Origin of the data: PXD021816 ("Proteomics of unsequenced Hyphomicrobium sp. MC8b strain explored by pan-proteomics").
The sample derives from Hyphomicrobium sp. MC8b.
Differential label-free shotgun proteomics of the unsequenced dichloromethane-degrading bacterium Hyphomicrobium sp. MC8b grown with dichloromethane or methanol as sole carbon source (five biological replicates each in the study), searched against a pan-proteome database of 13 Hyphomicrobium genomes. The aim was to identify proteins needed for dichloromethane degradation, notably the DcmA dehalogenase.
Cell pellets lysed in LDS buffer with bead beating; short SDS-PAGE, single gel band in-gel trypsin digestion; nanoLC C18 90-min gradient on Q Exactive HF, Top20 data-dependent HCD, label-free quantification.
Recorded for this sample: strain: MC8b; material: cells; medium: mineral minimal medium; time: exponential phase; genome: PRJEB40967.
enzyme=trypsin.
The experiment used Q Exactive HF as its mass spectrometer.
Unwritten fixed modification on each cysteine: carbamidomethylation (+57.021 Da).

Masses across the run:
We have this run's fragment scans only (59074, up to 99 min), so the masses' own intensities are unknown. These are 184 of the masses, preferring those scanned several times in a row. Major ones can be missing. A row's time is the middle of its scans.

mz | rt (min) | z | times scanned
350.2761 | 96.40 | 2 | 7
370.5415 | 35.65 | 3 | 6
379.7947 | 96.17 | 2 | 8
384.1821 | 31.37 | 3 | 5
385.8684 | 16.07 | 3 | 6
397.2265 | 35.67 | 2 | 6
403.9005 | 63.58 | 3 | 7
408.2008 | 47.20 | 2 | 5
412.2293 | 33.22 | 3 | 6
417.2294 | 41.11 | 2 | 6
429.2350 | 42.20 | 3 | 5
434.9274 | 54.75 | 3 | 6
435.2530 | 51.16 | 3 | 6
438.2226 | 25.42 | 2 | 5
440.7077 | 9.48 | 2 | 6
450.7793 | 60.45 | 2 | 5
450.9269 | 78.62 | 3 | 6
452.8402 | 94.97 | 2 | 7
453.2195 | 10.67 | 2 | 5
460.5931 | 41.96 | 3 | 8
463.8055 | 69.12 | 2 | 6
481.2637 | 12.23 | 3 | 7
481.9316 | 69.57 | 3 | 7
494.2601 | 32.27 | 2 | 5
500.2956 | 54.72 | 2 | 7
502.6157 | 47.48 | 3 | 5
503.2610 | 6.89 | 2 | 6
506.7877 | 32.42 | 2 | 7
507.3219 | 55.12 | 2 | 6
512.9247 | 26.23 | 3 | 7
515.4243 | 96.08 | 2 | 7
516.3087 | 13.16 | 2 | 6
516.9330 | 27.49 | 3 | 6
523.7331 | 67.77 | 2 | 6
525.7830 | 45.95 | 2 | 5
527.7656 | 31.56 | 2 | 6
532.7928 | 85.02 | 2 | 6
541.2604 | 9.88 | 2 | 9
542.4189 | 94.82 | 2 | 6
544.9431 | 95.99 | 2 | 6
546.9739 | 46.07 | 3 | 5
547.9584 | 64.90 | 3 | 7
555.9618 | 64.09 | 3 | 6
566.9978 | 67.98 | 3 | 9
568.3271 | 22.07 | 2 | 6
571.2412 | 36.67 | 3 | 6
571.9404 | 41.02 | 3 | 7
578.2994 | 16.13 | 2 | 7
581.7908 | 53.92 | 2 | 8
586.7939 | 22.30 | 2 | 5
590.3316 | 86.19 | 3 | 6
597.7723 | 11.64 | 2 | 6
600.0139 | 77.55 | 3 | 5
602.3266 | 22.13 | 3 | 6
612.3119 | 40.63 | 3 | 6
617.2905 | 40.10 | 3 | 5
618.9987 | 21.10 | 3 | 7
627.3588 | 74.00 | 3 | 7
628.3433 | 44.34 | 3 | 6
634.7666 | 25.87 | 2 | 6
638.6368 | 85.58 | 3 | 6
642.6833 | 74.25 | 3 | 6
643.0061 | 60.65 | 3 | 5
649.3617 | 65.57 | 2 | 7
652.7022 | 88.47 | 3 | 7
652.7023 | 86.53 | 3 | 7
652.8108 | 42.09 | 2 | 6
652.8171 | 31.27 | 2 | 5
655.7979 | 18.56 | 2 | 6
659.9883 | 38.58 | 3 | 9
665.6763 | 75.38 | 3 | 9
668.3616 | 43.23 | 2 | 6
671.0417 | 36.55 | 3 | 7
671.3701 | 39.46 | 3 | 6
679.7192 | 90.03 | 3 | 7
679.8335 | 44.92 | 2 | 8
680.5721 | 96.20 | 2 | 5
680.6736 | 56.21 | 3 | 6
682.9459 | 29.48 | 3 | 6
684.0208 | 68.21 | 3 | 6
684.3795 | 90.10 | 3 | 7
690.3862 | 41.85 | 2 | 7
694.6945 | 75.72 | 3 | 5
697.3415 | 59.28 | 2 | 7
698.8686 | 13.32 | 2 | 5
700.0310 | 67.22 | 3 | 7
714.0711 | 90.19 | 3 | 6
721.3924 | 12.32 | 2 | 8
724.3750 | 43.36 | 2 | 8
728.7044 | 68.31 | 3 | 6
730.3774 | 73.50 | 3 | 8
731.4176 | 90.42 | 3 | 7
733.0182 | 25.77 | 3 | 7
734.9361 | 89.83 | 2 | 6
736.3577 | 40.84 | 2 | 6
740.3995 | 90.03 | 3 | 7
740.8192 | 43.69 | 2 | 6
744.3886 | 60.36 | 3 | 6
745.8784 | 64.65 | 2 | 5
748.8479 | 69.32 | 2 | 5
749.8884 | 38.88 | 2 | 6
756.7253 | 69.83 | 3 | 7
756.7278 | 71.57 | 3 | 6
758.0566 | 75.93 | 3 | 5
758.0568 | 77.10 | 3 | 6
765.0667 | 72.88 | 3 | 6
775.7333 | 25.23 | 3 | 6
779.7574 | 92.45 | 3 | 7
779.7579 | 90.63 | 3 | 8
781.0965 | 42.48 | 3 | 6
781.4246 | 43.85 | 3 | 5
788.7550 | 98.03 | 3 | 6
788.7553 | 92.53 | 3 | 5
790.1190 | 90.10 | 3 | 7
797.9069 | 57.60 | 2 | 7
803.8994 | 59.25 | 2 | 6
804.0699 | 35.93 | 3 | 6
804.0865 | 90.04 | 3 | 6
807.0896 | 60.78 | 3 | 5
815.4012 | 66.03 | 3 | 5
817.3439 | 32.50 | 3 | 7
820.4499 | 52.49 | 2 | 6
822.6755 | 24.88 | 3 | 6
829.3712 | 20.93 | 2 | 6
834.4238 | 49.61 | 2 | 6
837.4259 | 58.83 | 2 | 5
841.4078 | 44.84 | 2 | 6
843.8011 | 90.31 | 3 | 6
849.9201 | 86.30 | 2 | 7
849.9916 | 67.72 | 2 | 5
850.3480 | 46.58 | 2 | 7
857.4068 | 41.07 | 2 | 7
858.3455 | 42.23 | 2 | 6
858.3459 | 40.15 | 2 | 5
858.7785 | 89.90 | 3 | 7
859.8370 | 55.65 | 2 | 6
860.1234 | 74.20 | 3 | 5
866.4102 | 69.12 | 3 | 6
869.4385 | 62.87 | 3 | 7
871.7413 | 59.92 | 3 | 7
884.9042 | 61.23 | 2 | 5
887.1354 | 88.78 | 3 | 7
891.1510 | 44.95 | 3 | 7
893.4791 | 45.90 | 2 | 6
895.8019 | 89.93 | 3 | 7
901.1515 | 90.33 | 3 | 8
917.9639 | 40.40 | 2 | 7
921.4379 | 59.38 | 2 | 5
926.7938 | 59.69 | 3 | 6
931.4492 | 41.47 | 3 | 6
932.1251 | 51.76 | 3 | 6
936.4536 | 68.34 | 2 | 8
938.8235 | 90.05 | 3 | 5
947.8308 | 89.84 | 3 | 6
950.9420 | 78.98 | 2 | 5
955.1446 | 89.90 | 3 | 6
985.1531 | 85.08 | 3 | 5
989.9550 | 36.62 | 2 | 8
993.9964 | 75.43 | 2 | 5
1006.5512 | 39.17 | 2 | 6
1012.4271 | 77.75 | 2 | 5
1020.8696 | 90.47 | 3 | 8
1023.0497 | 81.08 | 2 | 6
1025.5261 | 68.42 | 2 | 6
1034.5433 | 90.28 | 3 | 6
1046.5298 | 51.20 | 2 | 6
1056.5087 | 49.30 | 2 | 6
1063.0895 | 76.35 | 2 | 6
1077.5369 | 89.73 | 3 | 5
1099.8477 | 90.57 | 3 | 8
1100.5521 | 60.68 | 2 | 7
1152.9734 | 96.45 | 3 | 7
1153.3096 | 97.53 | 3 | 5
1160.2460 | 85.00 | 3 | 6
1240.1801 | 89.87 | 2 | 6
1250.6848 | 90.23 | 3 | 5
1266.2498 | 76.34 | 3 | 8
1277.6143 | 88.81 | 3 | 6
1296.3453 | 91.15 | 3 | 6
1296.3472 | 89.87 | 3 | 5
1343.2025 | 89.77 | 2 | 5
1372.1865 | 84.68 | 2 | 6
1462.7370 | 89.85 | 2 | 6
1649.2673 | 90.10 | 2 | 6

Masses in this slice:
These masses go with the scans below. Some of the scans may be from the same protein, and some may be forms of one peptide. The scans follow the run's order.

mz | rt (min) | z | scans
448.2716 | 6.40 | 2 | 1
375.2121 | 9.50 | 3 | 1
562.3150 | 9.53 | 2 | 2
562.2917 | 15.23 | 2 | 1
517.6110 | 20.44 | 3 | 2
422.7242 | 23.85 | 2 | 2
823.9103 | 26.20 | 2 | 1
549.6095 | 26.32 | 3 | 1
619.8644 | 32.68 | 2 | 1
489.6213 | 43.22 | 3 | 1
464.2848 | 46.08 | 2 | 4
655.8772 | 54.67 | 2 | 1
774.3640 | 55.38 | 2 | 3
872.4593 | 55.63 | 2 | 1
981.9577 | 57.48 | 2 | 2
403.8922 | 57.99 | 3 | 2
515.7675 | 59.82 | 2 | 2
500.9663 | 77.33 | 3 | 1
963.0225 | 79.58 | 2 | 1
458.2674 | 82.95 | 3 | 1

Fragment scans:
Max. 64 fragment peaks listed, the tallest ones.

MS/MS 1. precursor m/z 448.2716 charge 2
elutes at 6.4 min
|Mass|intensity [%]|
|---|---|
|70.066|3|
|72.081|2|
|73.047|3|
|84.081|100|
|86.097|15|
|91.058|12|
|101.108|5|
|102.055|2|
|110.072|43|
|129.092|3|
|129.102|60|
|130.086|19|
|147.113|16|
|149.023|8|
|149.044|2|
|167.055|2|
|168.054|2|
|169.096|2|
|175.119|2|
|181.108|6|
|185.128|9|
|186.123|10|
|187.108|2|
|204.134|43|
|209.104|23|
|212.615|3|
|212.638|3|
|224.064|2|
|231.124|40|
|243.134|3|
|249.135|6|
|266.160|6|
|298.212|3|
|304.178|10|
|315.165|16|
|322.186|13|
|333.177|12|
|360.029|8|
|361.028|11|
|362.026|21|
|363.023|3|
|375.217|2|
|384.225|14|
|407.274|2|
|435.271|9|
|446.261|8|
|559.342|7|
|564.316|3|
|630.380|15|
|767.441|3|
Annotated peaks: 147.113 y1, 204.134 y2, 333.177 y3, 446.261 y4, 559.342 y5, 630.380 y6, 767.441 y7, 384.225 y7++, 266.160 b2, 375.217 b7++, 129.102 y1-H2O, 130.086 y1-NH3, 186.123 y2-H2O, 187.108 y2-NH3, 315.165 y3-H2O, 249.135 b2-NH3, 101.108 a1, 298.212 int. ALI, 322.186 int. HAL, 435.271 int. HALI, 84.081 K-NH3 immonium, 86.097 L/I immonium, 102.055 E immonium, 110.072 H immonium
Peptide: KHALIEGK
ID confidence: confident
Alternative assignments: n/a
From: Phosphoribosylaminoimidazole-succinocarboxamide synthase (purC, A0A1I7N3K6, Hyphomicrobium facile)

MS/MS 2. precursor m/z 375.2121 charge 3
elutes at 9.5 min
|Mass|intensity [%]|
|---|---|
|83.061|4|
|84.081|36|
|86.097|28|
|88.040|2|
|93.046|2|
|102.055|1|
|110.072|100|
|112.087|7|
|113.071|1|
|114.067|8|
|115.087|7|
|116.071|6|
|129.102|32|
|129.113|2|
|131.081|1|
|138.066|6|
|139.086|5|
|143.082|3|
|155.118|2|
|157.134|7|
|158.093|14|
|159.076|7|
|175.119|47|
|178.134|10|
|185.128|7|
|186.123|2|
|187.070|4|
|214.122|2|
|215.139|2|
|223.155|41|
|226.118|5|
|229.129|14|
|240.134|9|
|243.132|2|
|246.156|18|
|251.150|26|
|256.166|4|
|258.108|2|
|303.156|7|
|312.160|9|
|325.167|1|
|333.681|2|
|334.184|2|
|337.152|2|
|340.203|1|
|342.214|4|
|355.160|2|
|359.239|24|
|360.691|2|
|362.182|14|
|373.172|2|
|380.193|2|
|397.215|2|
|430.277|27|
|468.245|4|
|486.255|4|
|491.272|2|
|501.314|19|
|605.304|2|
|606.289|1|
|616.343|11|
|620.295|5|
Annotated peaks: 175.119 y1, 246.156 y2, 359.239 y3, 430.277 y4, 501.314 y5, 616.343 y6, 251.150 b2, 380.193 b3, 312.160 b5++, 158.093 y1-NH3, 229.129 y2-NH3, 342.214 y3-NH3, 362.182 b3-H2O, 605.304 b5-H2O, 606.289 b5-NH3, 303.156 b5-H2O++, 223.155 a2, 115.087 int. AA-CO, 143.082 int. AA, 157.134 int. AL-CO, 159.076 int. DA-CO, 185.128 int. AL, 187.070 int. DA, 215.139 int. IE-CO, 243.132 int. IE, 256.166 int. AAL, 258.108 int. DAA, 355.160 int. EKD-H2O, 373.172 int. EKD, 486.255 int. IEKD, 84.081 K-NH3 immonium, 86.097 L/I immonium, 88.040 D immonium, 102.055 E immonium, 110.072 H immonium, 112.087 R-NH3 immonium, 129.113 R immonium
Peptide: HIEKDAALAR
ID confidence: confident
Alternative assignments: n/a
From: a variant or close relative of Chaperone protein ClpB (clpB, N0BHX2, Hyphomicrobium denitrificans)

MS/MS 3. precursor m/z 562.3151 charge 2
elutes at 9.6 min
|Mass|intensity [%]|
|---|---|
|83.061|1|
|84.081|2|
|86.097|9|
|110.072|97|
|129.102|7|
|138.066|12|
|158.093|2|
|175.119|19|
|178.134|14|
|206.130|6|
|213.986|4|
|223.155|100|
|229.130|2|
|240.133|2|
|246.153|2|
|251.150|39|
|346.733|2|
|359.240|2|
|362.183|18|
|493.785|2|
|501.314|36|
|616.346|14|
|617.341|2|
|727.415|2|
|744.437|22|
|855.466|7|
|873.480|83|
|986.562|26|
The same neutral mass as scan 2, at another charge and at about the same time. The peaks in common include that scan's b2, y1, y2, y3, y5 and y6.
Annotated peaks: 175.119 y1, 246.153 y2, 359.240 y3, 501.314 y5, 616.346 y6, 744.437 y7, 873.480 y8, 986.562 y9, 493.785 y9++, 251.150 b2, 158.093 y1-NH3, 229.130 y2-NH3, 727.415 y7-NH3, 855.466 y8-H2O, 362.183 b3-H2O, 223.155 a2, 84.081 K-NH3 immonium, 86.097 L/I immonium, 110.072 H immonium
Peptide: HIEKDAALAR
ID confidence: confident
Alternative assignments: n/a
From: a variant or close relative of Chaperone protein ClpB (clpB, N0BHX2, Hyphomicrobium denitrificans)

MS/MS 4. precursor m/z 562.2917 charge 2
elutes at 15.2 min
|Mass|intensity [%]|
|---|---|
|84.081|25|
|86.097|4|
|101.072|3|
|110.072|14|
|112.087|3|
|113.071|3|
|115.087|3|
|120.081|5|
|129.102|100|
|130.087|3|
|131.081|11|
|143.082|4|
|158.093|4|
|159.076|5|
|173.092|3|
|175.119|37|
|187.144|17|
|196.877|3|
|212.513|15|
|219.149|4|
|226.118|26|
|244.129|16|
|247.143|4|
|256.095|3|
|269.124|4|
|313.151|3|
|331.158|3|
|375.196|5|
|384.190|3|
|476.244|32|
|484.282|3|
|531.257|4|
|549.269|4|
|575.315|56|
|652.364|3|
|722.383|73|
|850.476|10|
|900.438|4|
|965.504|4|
Annotated peaks: 175.119 y1, 375.196 y3, 476.244 y4, 575.315 y5, 722.383 y6, 850.476 y7, 965.504 y8, 159.076 b2, 549.269 b5, 158.093 y1-NH3, 256.095 b3-H2O, 384.190 b4-H2O, 531.257 b5-H2O, 131.081 a2, 173.092 int. TA, 219.149 int. FV-CO, 244.129 int. DK, 247.143 int. FV, 313.151 int. SDK-H2O, 331.158 int. SDK, 84.081 K-NH3 immonium, 112.087 R-NH3 immonium, 120.081 F immonium
Peptide: ASDKFVTAER
ID confidence: confident
Alternative assignments: n/a
From: Chaperone protein ClpB (clpB, N0BHX2, Hyphomicrobium denitrificans)

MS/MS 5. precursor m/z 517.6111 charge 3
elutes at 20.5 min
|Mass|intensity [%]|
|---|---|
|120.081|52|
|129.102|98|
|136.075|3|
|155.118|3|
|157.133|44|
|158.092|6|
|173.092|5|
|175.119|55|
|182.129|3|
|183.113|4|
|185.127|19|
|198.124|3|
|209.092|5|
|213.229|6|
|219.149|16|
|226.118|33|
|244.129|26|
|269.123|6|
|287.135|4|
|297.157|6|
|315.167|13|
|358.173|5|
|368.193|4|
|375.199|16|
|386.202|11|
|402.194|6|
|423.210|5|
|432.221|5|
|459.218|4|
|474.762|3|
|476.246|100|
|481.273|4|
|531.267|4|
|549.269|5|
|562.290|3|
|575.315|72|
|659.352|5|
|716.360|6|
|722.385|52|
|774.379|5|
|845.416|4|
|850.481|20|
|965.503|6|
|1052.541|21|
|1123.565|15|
Compared with scan 4, the neutral mass is about 427.24 Da heavier. Shared peaks include scan 4's y1, y3, y4, y5, y6, y7 and y8.
Annotated peaks: 175.119 y1, 375.199 y3, 476.246 y4, 575.315 y5, 722.385 y6, 850.481 y7, 965.503 y8, 1052.541 y9, 1123.565 y10, 562.290 y10++, 185.127 b2, 158.092 y1-NH3, 287.135 y2-NH3, 358.173 y3-NH3, 459.218 y4-NH3, 481.273 b5-H2O, 157.133 a2, 173.092 int. TA, 244.129 int. DK, 315.167 int. ADK, 386.202 int. ADKA, 120.081 F immonium
Peptide: LADKASDKFVTAER
ID confidence: confident
Alternative assignments: n/a
From: Chaperone protein ClpB (clpB, N0BHX2, Hyphomicrobium denitrificans)

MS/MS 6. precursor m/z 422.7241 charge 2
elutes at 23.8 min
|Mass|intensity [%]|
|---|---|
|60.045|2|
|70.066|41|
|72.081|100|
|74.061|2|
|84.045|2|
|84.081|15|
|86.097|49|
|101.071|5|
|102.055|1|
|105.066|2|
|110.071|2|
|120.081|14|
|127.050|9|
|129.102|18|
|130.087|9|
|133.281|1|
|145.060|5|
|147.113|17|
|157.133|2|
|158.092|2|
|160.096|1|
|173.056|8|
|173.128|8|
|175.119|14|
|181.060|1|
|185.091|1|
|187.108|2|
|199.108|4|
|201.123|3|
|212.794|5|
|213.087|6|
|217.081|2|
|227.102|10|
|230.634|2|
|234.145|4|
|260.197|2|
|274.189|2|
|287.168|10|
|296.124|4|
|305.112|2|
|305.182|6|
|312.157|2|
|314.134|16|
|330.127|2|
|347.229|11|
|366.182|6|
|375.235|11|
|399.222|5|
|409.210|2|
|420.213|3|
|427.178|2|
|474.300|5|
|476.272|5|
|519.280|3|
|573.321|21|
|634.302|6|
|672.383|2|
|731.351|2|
Annotated peaks: 147.113 y1, 260.197 y2, 347.229 y3, 476.272 y4, 573.321 y5, 287.168 y5++, 173.056 b2, 129.102 y1-H2O, 130.087 y1-NH3, 145.060 a2, 173.128 int. SL-CO, 199.108 int. PE-CO, 201.123 int. SL, 217.081 int. ES, 227.102 int. PE, 296.124 int. PES-H2O, 312.157 int. DVP, 314.134 int. PES, 60.045 S immonium, 70.066 P immonium, 72.081 V immonium, 84.045 E-H2O immonium, 84.081 K-NH3 immonium, 86.097 L/I immonium, 102.055 E immonium
Peptide: GDVPESLK
ID confidence: confident
Alternative assignments: n/a
From: Chaperone protein ClpB (clpB, N0BHX2, Hyphomicrobium denitrificans)

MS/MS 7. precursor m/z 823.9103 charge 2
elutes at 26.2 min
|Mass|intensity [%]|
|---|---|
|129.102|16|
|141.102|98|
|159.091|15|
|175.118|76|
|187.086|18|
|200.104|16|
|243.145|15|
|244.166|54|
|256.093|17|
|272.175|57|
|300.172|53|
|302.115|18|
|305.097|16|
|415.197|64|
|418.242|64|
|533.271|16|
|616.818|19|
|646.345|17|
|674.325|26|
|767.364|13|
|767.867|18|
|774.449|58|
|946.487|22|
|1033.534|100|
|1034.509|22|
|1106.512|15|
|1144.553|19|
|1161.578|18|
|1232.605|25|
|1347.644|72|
Annotated peaks: 175.118 y1, 418.242 y3, 533.271 y4, 646.345 y5, 774.449 y6, 946.487 y8, 1033.534 y9, 1161.578 y10, 1232.605 y11, 616.818 y11++, 1347.644 y12, 674.325 y12++, 767.364 y13++, 300.172 b2, 415.197 b3, 1144.553 y10-NH3, 272.175 a2, 200.104 int. AQ, 302.115 int. WD, 159.091 W immonium, 767.867 y13++ isotope
Peptide: LWDAQSGDKLDKDR
ID confidence: confident
Alternative assignments: n/a
From: a variant or close relative of Phosphoribosylaminoimidazole-succinocarboxamide synthase (purC, A0A1I7N3K6, Hyphomicrobium facile)

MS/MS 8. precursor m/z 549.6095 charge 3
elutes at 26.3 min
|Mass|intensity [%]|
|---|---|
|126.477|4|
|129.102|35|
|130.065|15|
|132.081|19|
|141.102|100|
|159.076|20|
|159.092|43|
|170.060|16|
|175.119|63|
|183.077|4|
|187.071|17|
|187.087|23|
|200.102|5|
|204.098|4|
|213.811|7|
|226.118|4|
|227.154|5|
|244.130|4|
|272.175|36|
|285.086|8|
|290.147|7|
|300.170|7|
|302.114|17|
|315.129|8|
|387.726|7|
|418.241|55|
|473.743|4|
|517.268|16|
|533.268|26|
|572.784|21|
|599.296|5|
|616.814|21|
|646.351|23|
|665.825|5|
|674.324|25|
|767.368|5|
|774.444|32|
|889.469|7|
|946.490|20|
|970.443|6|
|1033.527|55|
Same neutral mass as scan 7, at another charge and at about the same time. The peaks in common include scan 7's y4, y5, y6, y8, y9, y11++, y12++ and y13++.
Annotated peaks: 175.119 y1, 290.147 y2, 418.241 y3, 533.268 y4, 646.351 y5, 774.444 y6, 387.726 y6++, 889.469 y7, 946.490 y8, 1033.527 y9, 517.268 y9++, 616.814 y11++, 674.324 y12++, 767.368 y13++, 300.170 b2, 572.784 y10-NH3++, 272.175 a2, 159.076 int. DA-CO, 187.071 int. DA, 200.102 int. AQ, 244.130 int. DK, 302.114 int. WD, 315.129 int. DAQ, 159.092 W immonium
Peptide: LWDAQSGDKLDKDR
ID confidence: confident
Alternative assignments: n/a
From: a variant or close relative of Phosphoribosylaminoimidazole-succinocarboxamide synthase (purC, A0A1I7N3K6, Hyphomicrobium facile)

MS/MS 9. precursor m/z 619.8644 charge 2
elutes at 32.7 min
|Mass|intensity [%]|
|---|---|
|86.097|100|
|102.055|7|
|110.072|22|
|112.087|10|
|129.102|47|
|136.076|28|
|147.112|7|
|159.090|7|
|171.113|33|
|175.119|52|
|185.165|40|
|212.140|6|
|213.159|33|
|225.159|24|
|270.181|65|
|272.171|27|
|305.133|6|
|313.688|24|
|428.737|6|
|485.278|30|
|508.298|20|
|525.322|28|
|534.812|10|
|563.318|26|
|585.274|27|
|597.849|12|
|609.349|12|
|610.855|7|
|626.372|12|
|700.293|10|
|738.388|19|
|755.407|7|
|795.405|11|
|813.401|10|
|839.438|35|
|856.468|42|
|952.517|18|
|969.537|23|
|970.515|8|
Annotated peaks: 175.119 y1, 272.171 y2, 525.322 y4, 626.372 y5, 313.688 y5++, 755.407 y6, 856.468 y7, 428.737 y7++, 969.537 y8, 485.278 y8++, 534.812 y9++, 563.318 y10++, 171.113 b2, 270.181 b3, 508.298 y4-NH3, 609.349 y5-NH3, 738.388 y6-NH3, 839.438 y7-NH3, 952.517 y8-NH3, 610.855 prec-H2O++, 185.165 int. VL-CO, 213.159 int. VL, 86.097 L/I immonium, 102.055 E immonium, 112.087 R-NH3 immonium
Peptide: LGVLTETPRPR
ID confidence: confident
Alternative assignments: n/a
From: Phosphoribosylaminoimidazole-succinocarboxamide synthase (purC, A0A1I7N3K6, Hyphomicrobium facile)

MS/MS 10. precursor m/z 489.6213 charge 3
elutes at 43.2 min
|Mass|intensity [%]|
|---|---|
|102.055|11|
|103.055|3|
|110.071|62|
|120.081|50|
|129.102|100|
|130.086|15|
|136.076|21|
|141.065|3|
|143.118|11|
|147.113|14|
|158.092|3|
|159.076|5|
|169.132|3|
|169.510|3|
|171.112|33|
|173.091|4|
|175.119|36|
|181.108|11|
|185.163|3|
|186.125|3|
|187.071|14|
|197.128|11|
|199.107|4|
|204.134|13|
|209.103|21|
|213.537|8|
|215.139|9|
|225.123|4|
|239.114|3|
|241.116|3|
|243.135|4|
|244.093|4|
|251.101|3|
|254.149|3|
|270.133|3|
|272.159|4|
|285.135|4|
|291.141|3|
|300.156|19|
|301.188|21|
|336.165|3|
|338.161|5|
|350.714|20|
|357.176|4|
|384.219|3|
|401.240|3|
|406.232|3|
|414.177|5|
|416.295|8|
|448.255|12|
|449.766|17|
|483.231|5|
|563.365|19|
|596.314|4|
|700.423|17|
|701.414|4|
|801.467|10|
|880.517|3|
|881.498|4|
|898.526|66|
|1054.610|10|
Annotated peaks: 175.119 y1, 416.295 y3, 563.365 y4, 700.423 y5, 350.714 y5++, 801.467 y6, 401.240 y6++, 898.526 y7, 449.766 y7++, 1054.610 y9, 171.112 b2, 300.156 b3, 158.092 y1-NH3, 880.517 y7-H2O, 881.498 y7-NH3, 143.118 a2, 272.159 a3, 159.076 int. GE-CO, 169.132 int. VP-CO, 187.071 int. GE, 197.128 int. VP, 199.107 int. PT, 215.139 int. EI-CO, 225.123 int. EI-H2O, 239.114 int. TH, 243.135 int. EI, 254.149 int. GVP, 285.135 int. HF, 336.165 int. PTH, 357.176 int. GEIG, 483.231 int. PTHF, 596.314 int. PTHFI, 102.055 E immonium, 110.071 H immonium, 120.081 F immonium
Peptide: LGEIGVPTHFIKR
ID confidence: confident
Alternative assignments: n/a
From: Phosphoribosylaminoimidazole-succinocarboxamide synthase (purC, A0A1I7N3K6, Hyphomicrobium facile)

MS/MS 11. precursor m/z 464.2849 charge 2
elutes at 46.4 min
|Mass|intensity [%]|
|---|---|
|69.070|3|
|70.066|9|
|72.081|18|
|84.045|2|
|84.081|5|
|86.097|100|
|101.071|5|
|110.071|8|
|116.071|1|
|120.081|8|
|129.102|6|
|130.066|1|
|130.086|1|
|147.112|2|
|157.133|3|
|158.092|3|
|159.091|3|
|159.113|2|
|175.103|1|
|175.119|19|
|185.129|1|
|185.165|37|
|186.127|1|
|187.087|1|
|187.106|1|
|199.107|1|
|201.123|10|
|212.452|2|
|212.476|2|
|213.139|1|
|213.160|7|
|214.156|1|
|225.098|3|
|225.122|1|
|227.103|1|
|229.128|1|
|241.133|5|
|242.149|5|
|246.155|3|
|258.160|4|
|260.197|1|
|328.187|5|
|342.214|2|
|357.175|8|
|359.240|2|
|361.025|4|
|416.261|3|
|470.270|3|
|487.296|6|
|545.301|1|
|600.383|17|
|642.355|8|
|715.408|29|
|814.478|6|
Annotated peaks: 175.119 y1, 246.155 y2, 359.240 y3, 487.296 y4, 600.383 y5, 715.408 y6, 814.478 y7, 213.160 b2, 328.187 b3, 158.092 y1-NH3, 229.128 y2-NH3, 342.214 y3-NH3, 470.270 y4-NH3, 185.165 a2, 157.133 int. IA-CO, 185.129 int. IA, 214.156 int. IQ-CO, 242.149 int. IQ, 357.175 int. DIQ, 72.081 V immonium, 84.045 Q-NH3 immonium, 86.097 L/I immonium, 101.071 Q immonium
Peptide: IVDIQIAR
ID confidence: confident
Alternative assignments: n/a
From: a variant or close relative of Chaperone protein ClpB (clpB, N0BHX2, Hyphomicrobium denitrificans)

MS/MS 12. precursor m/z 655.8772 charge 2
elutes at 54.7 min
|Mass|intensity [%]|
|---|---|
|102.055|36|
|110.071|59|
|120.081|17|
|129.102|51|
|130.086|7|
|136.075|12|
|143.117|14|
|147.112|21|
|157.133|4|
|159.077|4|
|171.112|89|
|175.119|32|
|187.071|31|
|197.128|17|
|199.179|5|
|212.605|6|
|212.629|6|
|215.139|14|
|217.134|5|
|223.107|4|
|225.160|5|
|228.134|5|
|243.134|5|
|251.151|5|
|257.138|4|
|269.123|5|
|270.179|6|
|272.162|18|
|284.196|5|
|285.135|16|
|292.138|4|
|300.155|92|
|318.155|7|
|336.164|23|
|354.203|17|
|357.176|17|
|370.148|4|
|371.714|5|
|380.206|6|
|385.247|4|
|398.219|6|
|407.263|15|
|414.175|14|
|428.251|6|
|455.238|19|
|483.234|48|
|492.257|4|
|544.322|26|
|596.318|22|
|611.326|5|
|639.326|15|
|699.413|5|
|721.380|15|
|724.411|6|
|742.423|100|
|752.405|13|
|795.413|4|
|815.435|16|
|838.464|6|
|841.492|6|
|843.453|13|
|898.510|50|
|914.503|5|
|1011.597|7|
Compared with scan 10, this peptide measures about 156.10 Da lighter. The peaks in common include that scan's b2 and b3. Moved by the same mass, divided by the ion's charge: that scan's y4 to 407.263 (y3 here), y5 to 544.322 (y4 here), y7 to 742.423 (y6 here), y7++ to 371.714 (y6++ here), y9 to 898.510 (y8 here).
Annotated peaks: 147.112 y1, 407.263 y3, 544.322 y4, 742.423 y6, 371.714 y6++, 841.492 y7, 898.510 y8, 1011.597 y9, 171.112 b2, 300.155 b3, 129.102 y1-H2O, 130.086 y1-NH3, 724.411 y6-H2O, 143.117 a2, 272.162 a3, 159.077 int. GE-CO, 187.071 int. GE, 197.128 int. VP, 215.139 int. EI-CO, 243.134 int. EI, 257.138 int. HF-CO, 270.179 int. IGV, 285.135 int. HF, 318.155 int. PTH-H2O, 336.164 int. PTH, 357.176 int. GEIG, 398.219 int. HFI, 483.234 int. PTHF, 596.318 int. PTHFI, 102.055 E immonium, 110.071 H immonium, 120.081 F immonium
Peptide: LGEIGVPTHFIK
ID confidence: confident
Alternative assignments: n/a
From: Phosphoribosylaminoimidazole-succinocarboxamide synthase (purC, A0A1I7N3K6, Hyphomicrobium facile)

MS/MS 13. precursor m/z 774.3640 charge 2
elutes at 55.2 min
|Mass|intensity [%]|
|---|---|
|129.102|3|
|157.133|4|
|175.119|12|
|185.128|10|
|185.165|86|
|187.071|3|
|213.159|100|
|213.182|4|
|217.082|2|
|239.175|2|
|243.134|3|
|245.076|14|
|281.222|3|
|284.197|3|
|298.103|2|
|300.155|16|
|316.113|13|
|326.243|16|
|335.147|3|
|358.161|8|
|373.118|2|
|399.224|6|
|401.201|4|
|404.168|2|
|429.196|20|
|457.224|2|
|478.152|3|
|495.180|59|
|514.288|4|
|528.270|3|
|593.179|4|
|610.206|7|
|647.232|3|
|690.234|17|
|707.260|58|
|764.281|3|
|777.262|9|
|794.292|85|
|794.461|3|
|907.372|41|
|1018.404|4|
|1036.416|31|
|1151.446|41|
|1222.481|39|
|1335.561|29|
Annotated peaks: 175.119 y1, 335.147 y2, 495.180 y3, 610.206 y4, 707.260 y5, 794.292 y6, 907.372 y7, 1036.416 y8, 1151.446 y9, 1222.481 y10, 1335.561 y11, 213.159 b2, 326.243 b3, 478.152 y3-NH3, 593.179 y4-NH3, 690.234 y5-NH3, 777.262 y6-NH3, 1018.404 y8-H2O, 185.165 a2, 157.133 int. LA-CO, 185.128 int. LA, 187.071 int. AD, 217.082 int. DE-CO, 243.134 int. EI, 245.076 int. DE, 284.197 int. VLA, 298.103 int. ADE-H2O, 300.155 int. LAD, 316.113 int. ADE, 358.161 int. DEI, 373.118 int. PDC, 399.224 int. VLAD, 429.196 int. LADE
Peptide: LVLADEISPDCCR
ID confidence: possible
Alternative assignments: IVLADEISPDCCR (possible)
From: Phosphoribosylaminoimidazole-succinocarboxamide synthase (purC, A0A1I7N3K6, Hyphomicrobium facile)

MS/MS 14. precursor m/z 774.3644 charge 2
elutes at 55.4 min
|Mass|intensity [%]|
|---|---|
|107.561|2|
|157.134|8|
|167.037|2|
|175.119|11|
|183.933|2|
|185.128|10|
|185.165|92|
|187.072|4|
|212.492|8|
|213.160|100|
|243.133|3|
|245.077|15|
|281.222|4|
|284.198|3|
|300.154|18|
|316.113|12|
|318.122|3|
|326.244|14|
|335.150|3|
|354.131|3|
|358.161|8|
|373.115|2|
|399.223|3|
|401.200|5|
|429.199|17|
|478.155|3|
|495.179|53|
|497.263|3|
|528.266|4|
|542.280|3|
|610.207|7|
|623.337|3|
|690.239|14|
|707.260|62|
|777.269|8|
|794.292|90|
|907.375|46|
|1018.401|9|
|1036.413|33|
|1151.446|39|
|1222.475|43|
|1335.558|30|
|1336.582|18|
Annotated peaks: 175.119 y1, 335.150 y2, 495.179 y3, 610.207 y4, 707.260 y5, 794.292 y6, 907.375 y7, 1036.413 y8, 1151.446 y9, 1222.475 y10, 1335.558 y11, 213.160 b2, 326.244 b3, 318.122 y2-NH3, 478.155 y3-NH3, 690.239 y5-NH3, 777.269 y6-NH3, 1018.401 y8-H2O, 623.337 b6-H2O, 185.165 a2, 157.134 int. LA-CO, 185.128 int. LA, 187.072 int. AD, 243.133 int. EI, 245.077 int. DE, 284.198 int. VLA, 300.154 int. LAD, 316.113 int. ADE, 358.161 int. DEI, 373.115 int. PDC, 399.223 int. VLAD, 429.199 int. LADE
Peptide: LVLADEISPDCCR
ID confidence: possible
Alternative assignments: IVLADEISPDCCR (possible)
From: Phosphoribosylaminoimidazole-succinocarboxamide synthase (purC, A0A1I7N3K6, Hyphomicrobium facile)

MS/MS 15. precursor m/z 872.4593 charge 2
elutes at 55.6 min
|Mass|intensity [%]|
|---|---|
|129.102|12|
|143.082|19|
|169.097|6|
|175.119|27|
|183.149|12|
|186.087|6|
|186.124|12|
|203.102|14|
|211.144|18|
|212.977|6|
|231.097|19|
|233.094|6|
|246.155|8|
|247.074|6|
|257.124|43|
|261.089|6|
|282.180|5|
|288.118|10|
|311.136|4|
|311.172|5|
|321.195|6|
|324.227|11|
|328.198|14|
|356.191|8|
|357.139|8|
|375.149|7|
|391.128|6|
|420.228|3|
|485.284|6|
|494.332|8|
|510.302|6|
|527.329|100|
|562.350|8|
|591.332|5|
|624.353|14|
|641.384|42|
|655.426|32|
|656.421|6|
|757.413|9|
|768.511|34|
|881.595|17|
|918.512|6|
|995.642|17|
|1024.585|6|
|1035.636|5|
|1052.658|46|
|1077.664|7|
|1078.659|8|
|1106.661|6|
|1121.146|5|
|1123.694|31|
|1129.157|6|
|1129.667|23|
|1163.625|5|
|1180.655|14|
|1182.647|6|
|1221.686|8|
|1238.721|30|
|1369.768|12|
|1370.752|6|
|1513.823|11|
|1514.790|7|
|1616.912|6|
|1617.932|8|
Annotated peaks: 175.119 y1, 246.155 y2, 527.329 y5, 655.426 y6, 768.511 y7, 881.595 y8, 995.642 y9, 1052.658 y10, 1123.694 y11, 562.350 y11++, 1238.721 y12, 1369.768 y13, 1513.823 y15, 757.413 y15++, 231.097 b2, 288.118 b3, 375.149 b4, 510.302 y5-NH3, 1035.636 y10-NH3, 1106.661 y11-NH3, 1221.686 y12-NH3, 357.139 b4-H2O, 203.102 a2, 169.097 int. PA, 247.074 int. MD, 282.180 int. PAL, 356.191 int. AGNL, 391.128 int. GSMD
Peptide: TEGSMDAGNLLKPALAR
ID confidence: confident
Alternative assignments: n/a
From: Chaperone protein ClpB (clpB, N0BHX2, Hyphomicrobium denitrificans)

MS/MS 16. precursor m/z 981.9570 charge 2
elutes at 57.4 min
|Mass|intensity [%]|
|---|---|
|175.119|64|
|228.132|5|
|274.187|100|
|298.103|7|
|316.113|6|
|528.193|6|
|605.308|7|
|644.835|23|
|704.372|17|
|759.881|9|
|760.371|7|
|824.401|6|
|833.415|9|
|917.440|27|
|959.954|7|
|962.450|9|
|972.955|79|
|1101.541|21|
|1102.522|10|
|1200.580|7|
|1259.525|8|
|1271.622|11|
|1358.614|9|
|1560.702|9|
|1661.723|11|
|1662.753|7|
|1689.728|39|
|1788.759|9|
Annotated peaks: -
Peptide: no confident match

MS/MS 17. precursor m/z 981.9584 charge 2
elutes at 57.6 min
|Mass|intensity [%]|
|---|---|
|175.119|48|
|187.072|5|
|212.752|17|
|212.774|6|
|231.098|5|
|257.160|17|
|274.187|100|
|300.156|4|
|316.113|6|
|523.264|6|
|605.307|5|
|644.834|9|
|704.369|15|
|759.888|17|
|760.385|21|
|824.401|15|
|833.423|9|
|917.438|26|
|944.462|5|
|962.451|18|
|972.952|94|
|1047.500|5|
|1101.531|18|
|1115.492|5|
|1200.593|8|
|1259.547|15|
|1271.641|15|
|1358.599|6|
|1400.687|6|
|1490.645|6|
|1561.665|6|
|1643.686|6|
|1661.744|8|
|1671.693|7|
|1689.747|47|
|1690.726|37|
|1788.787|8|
Annotated peaks: -
Peptide: unknown

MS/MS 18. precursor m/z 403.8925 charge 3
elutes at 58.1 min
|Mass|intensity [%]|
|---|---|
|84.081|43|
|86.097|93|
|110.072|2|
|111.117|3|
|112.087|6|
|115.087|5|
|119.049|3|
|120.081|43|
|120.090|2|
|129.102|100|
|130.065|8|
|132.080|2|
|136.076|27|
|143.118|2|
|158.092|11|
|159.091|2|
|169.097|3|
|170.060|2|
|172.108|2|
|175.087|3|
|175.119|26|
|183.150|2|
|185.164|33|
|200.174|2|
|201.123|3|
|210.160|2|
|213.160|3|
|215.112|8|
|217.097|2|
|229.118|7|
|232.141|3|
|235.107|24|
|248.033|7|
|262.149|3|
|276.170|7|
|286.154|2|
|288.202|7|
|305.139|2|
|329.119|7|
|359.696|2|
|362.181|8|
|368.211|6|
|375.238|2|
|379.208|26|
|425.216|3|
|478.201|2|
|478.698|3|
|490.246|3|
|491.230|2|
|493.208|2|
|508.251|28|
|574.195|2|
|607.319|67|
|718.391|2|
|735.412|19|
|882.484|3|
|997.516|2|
Annotated peaks: 175.119 y1, 232.141 y2, 379.208 y3, 508.251 y4, 607.319 y5, 735.412 y6, 368.211 y6++, 882.484 y7, 997.516 y8, 213.160 b2, 158.092 y1-NH3, 215.112 y2-NH3, 362.181 y3-NH3, 490.246 y4-H2O, 491.230 y4-NH3, 718.391 y6-NH3, 359.696 y6-NH3++, 185.164 a2, 201.123 int. VE-CO, 229.118 int. VE, 276.170 int. FK, 375.238 int. FKV, 84.081 K-NH3 immonium, 86.097 L/I immonium, 112.087 R-NH3 immonium, 120.081 F immonium
Peptide: LVDFKVEFGR
ID confidence: confident
Alternative assignments: n/a
From: Phosphoribosylaminoimidazole-succinocarboxamide synthase (purC, A0A1I7N3K6, Hyphomicrobium facile)

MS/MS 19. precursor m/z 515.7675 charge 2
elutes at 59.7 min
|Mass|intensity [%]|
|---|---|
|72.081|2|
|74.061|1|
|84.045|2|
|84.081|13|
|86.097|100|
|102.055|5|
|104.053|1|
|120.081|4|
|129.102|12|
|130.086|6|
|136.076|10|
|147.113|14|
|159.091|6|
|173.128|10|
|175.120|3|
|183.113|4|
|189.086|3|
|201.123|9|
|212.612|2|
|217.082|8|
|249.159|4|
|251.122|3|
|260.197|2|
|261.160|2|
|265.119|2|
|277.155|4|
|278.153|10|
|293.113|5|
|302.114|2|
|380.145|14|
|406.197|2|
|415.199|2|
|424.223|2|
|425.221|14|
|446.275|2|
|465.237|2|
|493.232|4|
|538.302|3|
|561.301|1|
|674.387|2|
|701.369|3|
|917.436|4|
Annotated peaks: 147.113 y1, 278.153 y2, 425.221 y3, 538.302 y4, 701.369 y5, 917.436 y7, 201.123 b2, 493.232 b4, 129.102 y1-H2O, 130.086 y1-NH3, 183.113 b2-H2O, 173.128 a2, 465.237 a4, 189.086 int. SE-CO, 217.082 int. SE, 249.159 int. YI-CO, 261.160 int. IF, 265.119 int. EY-CO, 277.155 int. YI, 293.113 int. EY, 380.145 int. SEY, 406.197 int. EYI, 424.223 int. YIF, 84.045 E-H2O immonium, 84.081 K-NH3 immonium, 86.097 L/I immonium, 102.055 E immonium, 104.053 M immonium, 120.081 F immonium, 136.076 Y immonium
Peptide: ISEYIFMK
ID confidence: confident
Alternative assignments: n/a
From: a variant or close relative of Phosphoribosylaminoimidazole-succinocarboxamide synthase (purC, A0A1I7N3K6, Hyphomicrobium facile)

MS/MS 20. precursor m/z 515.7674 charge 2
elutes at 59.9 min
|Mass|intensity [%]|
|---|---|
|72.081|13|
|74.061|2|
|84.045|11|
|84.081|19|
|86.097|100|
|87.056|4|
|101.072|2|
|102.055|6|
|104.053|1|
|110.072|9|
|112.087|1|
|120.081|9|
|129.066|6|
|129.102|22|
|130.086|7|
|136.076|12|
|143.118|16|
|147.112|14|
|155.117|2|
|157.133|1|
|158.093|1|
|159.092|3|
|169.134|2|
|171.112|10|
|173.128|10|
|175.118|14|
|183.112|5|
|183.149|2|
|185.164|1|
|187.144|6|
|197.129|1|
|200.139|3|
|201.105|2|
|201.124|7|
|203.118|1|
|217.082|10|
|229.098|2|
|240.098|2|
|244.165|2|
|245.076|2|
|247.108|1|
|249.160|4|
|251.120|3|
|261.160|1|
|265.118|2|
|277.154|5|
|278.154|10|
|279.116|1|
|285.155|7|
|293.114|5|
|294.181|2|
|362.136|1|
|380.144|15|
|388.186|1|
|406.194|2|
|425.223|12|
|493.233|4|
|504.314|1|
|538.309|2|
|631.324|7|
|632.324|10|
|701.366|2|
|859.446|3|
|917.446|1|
Same precursor as scan 19 and at about the same time. The peaks in common include scan 19's b2, b4, y1, y2, y3, y4, y5 and y7.
Annotated peaks: 147.112 y1, 278.154 y2, 425.223 y3, 538.309 y4, 701.366 y5, 917.446 y7, 201.124 b2, 493.233 b4, 129.102 y1-H2O, 130.086 y1-NH3, 183.112 b2-H2O, 173.128 a2, 217.082 int. SE, 249.160 int. YI-CO, 251.120 int. FM-CO, 261.160 int. IF, 265.118 int. EY-CO, 277.154 int. YI, 279.116 int. FM, 293.114 int. EY, 362.136 int. SEY-H2O, 380.144 int. SEY, 84.045 E-H2O immonium, 84.081 K-NH3 immonium, 86.097 L/I immonium, 102.055 E immonium, 104.053 M immonium, 120.081 F immonium, 136.076 Y immonium
Peptide: ISEYIFMK
ID confidence: confident
Alternative assignments: n/a
From: a variant or close relative of Phosphoribosylaminoimidazole-succinocarboxamide synthase (purC, A0A1I7N3K6, Hyphomicrobium facile)

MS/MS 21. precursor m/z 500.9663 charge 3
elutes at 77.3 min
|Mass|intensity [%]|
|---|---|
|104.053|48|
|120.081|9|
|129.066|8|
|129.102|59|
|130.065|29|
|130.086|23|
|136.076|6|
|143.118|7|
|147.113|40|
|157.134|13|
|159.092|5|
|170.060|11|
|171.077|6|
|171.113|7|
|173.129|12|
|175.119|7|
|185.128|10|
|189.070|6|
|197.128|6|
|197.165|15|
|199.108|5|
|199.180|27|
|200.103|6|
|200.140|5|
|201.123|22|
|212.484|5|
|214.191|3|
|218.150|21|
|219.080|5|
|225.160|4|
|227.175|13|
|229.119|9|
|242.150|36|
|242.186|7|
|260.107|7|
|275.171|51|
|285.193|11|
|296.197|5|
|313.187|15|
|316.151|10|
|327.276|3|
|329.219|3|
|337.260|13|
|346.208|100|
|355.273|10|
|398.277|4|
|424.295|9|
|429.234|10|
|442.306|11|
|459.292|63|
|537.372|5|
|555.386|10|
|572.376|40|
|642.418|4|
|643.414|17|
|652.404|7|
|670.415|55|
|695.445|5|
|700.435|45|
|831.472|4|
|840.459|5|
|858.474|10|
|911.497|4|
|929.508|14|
Annotated peaks: 147.113 y1, 218.150 y2, 275.171 y3, 346.208 y4, 459.292 y5, 572.376 y6, 643.414 y7, 700.435 y8, 831.472 y9, 242.186 b2, 355.273 b3, 442.306 b4, 555.386 b5, 670.415 b6, 858.474 b8, 929.508 b9, 129.102 y1-H2O, 130.086 y1-NH3, 200.140 y2-H2O, 201.123 y2-NH3, 225.160 b2-NH3, 337.260 b3-H2O, 424.295 b4-H2O, 537.372 b5-H2O, 652.404 b6-H2O, 840.459 b8-H2O, 911.497 b9-H2O, 214.191 a2, 327.276 a3, 642.418 a6, 129.066 int. GA, 157.134 int. AL-CO, 185.128 int. AL, 189.070 int. MG, 199.180 int. LL-CO, 200.103 int. AGA, 227.175 int. LL, 229.119 int. LD, 242.150 int. GAL, 260.107 int. MGA, 313.187 int. IAGA, 316.151 int. SLD, 429.234 int. LSLD, 104.053 M immonium
Peptide: KLLSLDMGALIAGAK
ID confidence: confident
Alternative assignments: n/a
From: Chaperone protein ClpB (clpB, N0BHX2, Hyphomicrobium denitrificans)

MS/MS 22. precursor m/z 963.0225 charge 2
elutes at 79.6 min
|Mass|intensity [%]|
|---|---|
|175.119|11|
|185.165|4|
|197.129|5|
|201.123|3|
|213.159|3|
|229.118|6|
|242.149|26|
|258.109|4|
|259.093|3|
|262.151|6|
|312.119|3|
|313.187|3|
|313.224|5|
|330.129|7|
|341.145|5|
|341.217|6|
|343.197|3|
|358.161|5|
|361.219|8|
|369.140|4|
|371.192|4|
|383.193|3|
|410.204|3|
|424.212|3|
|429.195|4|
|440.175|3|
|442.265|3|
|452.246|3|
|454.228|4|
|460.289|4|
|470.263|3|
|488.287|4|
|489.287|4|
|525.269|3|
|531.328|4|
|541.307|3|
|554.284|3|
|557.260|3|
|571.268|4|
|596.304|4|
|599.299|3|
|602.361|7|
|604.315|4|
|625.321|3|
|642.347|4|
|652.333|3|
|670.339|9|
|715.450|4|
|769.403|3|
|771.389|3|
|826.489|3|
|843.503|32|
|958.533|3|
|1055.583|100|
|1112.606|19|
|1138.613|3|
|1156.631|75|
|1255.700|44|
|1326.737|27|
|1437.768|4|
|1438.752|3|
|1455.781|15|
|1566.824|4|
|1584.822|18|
Annotated peaks: 175.119 y1, 262.151 y2, 361.219 y3, 460.289 y4, 531.328 y5, 602.361 y6, 715.450 y7, 843.503 y8, 958.533 y9, 1055.583 y10, 1156.631 y11, 1255.700 y12, 1326.737 y13, 1455.781 y14, 1584.822 y15, 242.149 b3, 341.217 b4, 470.263 b5, 599.299 b6, 670.339 b7, 769.403 b8, 1138.613 y11-H2O, 1437.768 y14-H2O, 1438.752 y14-NH3, 1566.824 y15-H2O, 452.246 b5-H2O, 652.333 b7-H2O, 313.224 a4, 442.265 a5, 642.347 a7, 185.165 int. LV-CO, 201.123 int. VT, 213.159 int. LV, 229.118 int. VE, 259.093 int. EE, 312.119 int. EEA-H2O, 313.187 int. QIA, 330.129 int. EEA, 341.145 int. PDQ, 358.161 int. VEE, 429.195 int. VEEA, 454.228 int. PDQI, 525.269 int. PDQIA, 596.304 int. PDQIAA
Peptide: GALVEEAVTPDQIAAVVSR
ID confidence: confident
Alternative assignments: n/a
From: a variant or close relative of Chaperone protein ClpB (clpB, N0BHX2, Hyphomicrobium denitrificans)

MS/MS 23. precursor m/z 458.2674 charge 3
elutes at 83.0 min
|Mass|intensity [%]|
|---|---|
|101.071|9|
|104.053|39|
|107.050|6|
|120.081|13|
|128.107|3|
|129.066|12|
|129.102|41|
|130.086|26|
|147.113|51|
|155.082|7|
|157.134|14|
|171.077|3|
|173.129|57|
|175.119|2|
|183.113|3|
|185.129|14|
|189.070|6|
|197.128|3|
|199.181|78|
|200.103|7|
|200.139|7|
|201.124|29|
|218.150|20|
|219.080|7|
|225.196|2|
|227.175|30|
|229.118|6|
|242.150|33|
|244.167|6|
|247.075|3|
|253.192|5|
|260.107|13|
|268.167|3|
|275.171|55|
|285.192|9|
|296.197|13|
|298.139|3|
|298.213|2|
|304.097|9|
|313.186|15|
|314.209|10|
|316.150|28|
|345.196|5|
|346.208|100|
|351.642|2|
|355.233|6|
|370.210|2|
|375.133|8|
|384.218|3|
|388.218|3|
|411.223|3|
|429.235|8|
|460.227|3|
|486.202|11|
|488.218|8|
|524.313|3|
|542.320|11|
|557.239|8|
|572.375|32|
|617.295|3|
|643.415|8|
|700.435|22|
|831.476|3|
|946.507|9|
Against scan 21, the neutral mass is about 128.10 Da lighter. Shared peaks include that scan's y1, y2, y3, y4, y6, y7, y8 and y9. Moved by the same mass: that scan's b3 to 227.175 (b2 here), b4 to 314.209 (b3 here), b6 to 542.320 (b5 here).
Annotated peaks: 147.113 y1, 218.150 y2, 275.171 y3, 346.208 y4, 572.375 y6, 643.415 y7, 700.435 y8, 831.476 y9, 946.507 y10, 227.175 b2, 314.209 b3, 542.320 b5, 129.102 y1-H2O, 130.086 y1-NH3, 200.139 y2-H2O, 201.124 y2-NH3, 296.197 b3-H2O, 524.313 b5-H2O, 199.181 a2, 101.071 int. GA-CO, 129.066 int. GA, 157.134 int. AL-CO, 185.129 int. AL, 189.070 int. MG, 200.103 int. AGA, 219.080 int. DM-CO, 229.118 int. LD, 242.150 int. GAL, 247.075 int. DM, 260.107 int. MGA, 298.139 int. SLD-H2O, 298.213 int. ALI, 304.097 int. DMG, 313.186 int. IAGA, 316.150 int. SLD, 355.233 int. GALI, 375.133 int. DMGA, 429.235 int. LSLD, 104.053 M immonium
Peptide: LLSLDMGALIAGAK
ID confidence: confident
Alternative assignments: n/a
From: Chaperone protein ClpB (clpB, N0BHX2, Hyphomicrobium denitrificans)

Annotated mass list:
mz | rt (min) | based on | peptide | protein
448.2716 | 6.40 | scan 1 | KHALIEGK | purC
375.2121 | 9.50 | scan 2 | HIEKDAALAR | a variant or close relative of clpB
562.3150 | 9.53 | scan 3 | HIEKDAALAR | a variant or close relative of clpB
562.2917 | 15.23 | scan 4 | ASDKFVTAER | clpB
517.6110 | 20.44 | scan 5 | LADKASDKFVTAER | clpB
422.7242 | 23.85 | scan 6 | GDVPESLK | clpB
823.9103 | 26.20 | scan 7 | LWDAQSGDKLDKDR | a variant or close relative of purC
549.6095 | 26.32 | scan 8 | LWDAQSGDKLDKDR | a variant or close relative of purC
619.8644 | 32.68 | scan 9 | LGVLTETPRPR | purC
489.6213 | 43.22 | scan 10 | LGEIGVPTHFIKR | purC
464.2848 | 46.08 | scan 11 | IVDIQIAR | a variant or close relative of clpB
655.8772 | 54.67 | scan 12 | LGEIGVPTHFIK | purC
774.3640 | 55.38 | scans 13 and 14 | LVLADEISPDCCR (I or L uncertain) | purC
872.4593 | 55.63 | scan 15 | TEGSMDAGNLLKPALAR | clpB
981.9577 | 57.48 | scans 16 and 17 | unassigned | -
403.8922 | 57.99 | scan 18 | LVDFKVEFGR | purC
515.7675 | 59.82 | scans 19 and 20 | ISEYIFMK | a variant or close relative of purC
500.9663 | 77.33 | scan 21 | KLLSLDMGALIAGAK | clpB
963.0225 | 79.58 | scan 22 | GALVEEAVTPDQIAAVVSR | a variant or close relative of clpB
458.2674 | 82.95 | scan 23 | LLSLDMGALIAGAK | clpB

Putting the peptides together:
- Scans 1, 7, 8, 9, 10, 12, 13, 14, 18, 19 and 20: 8 peptides of Phosphoribosylaminoimidazole-succinocarboxamide synthase (purC, A0A1I7N3K6, Hyphomicrobium facile) or of its close relatives.
- Scans 2, 3, 4, 5, 6, 11, 15, 21, 22 and 23: 9 peptides of Chaperone protein ClpB (clpB, N0BHX2, Hyphomicrobium denitrificans) or of its close relatives.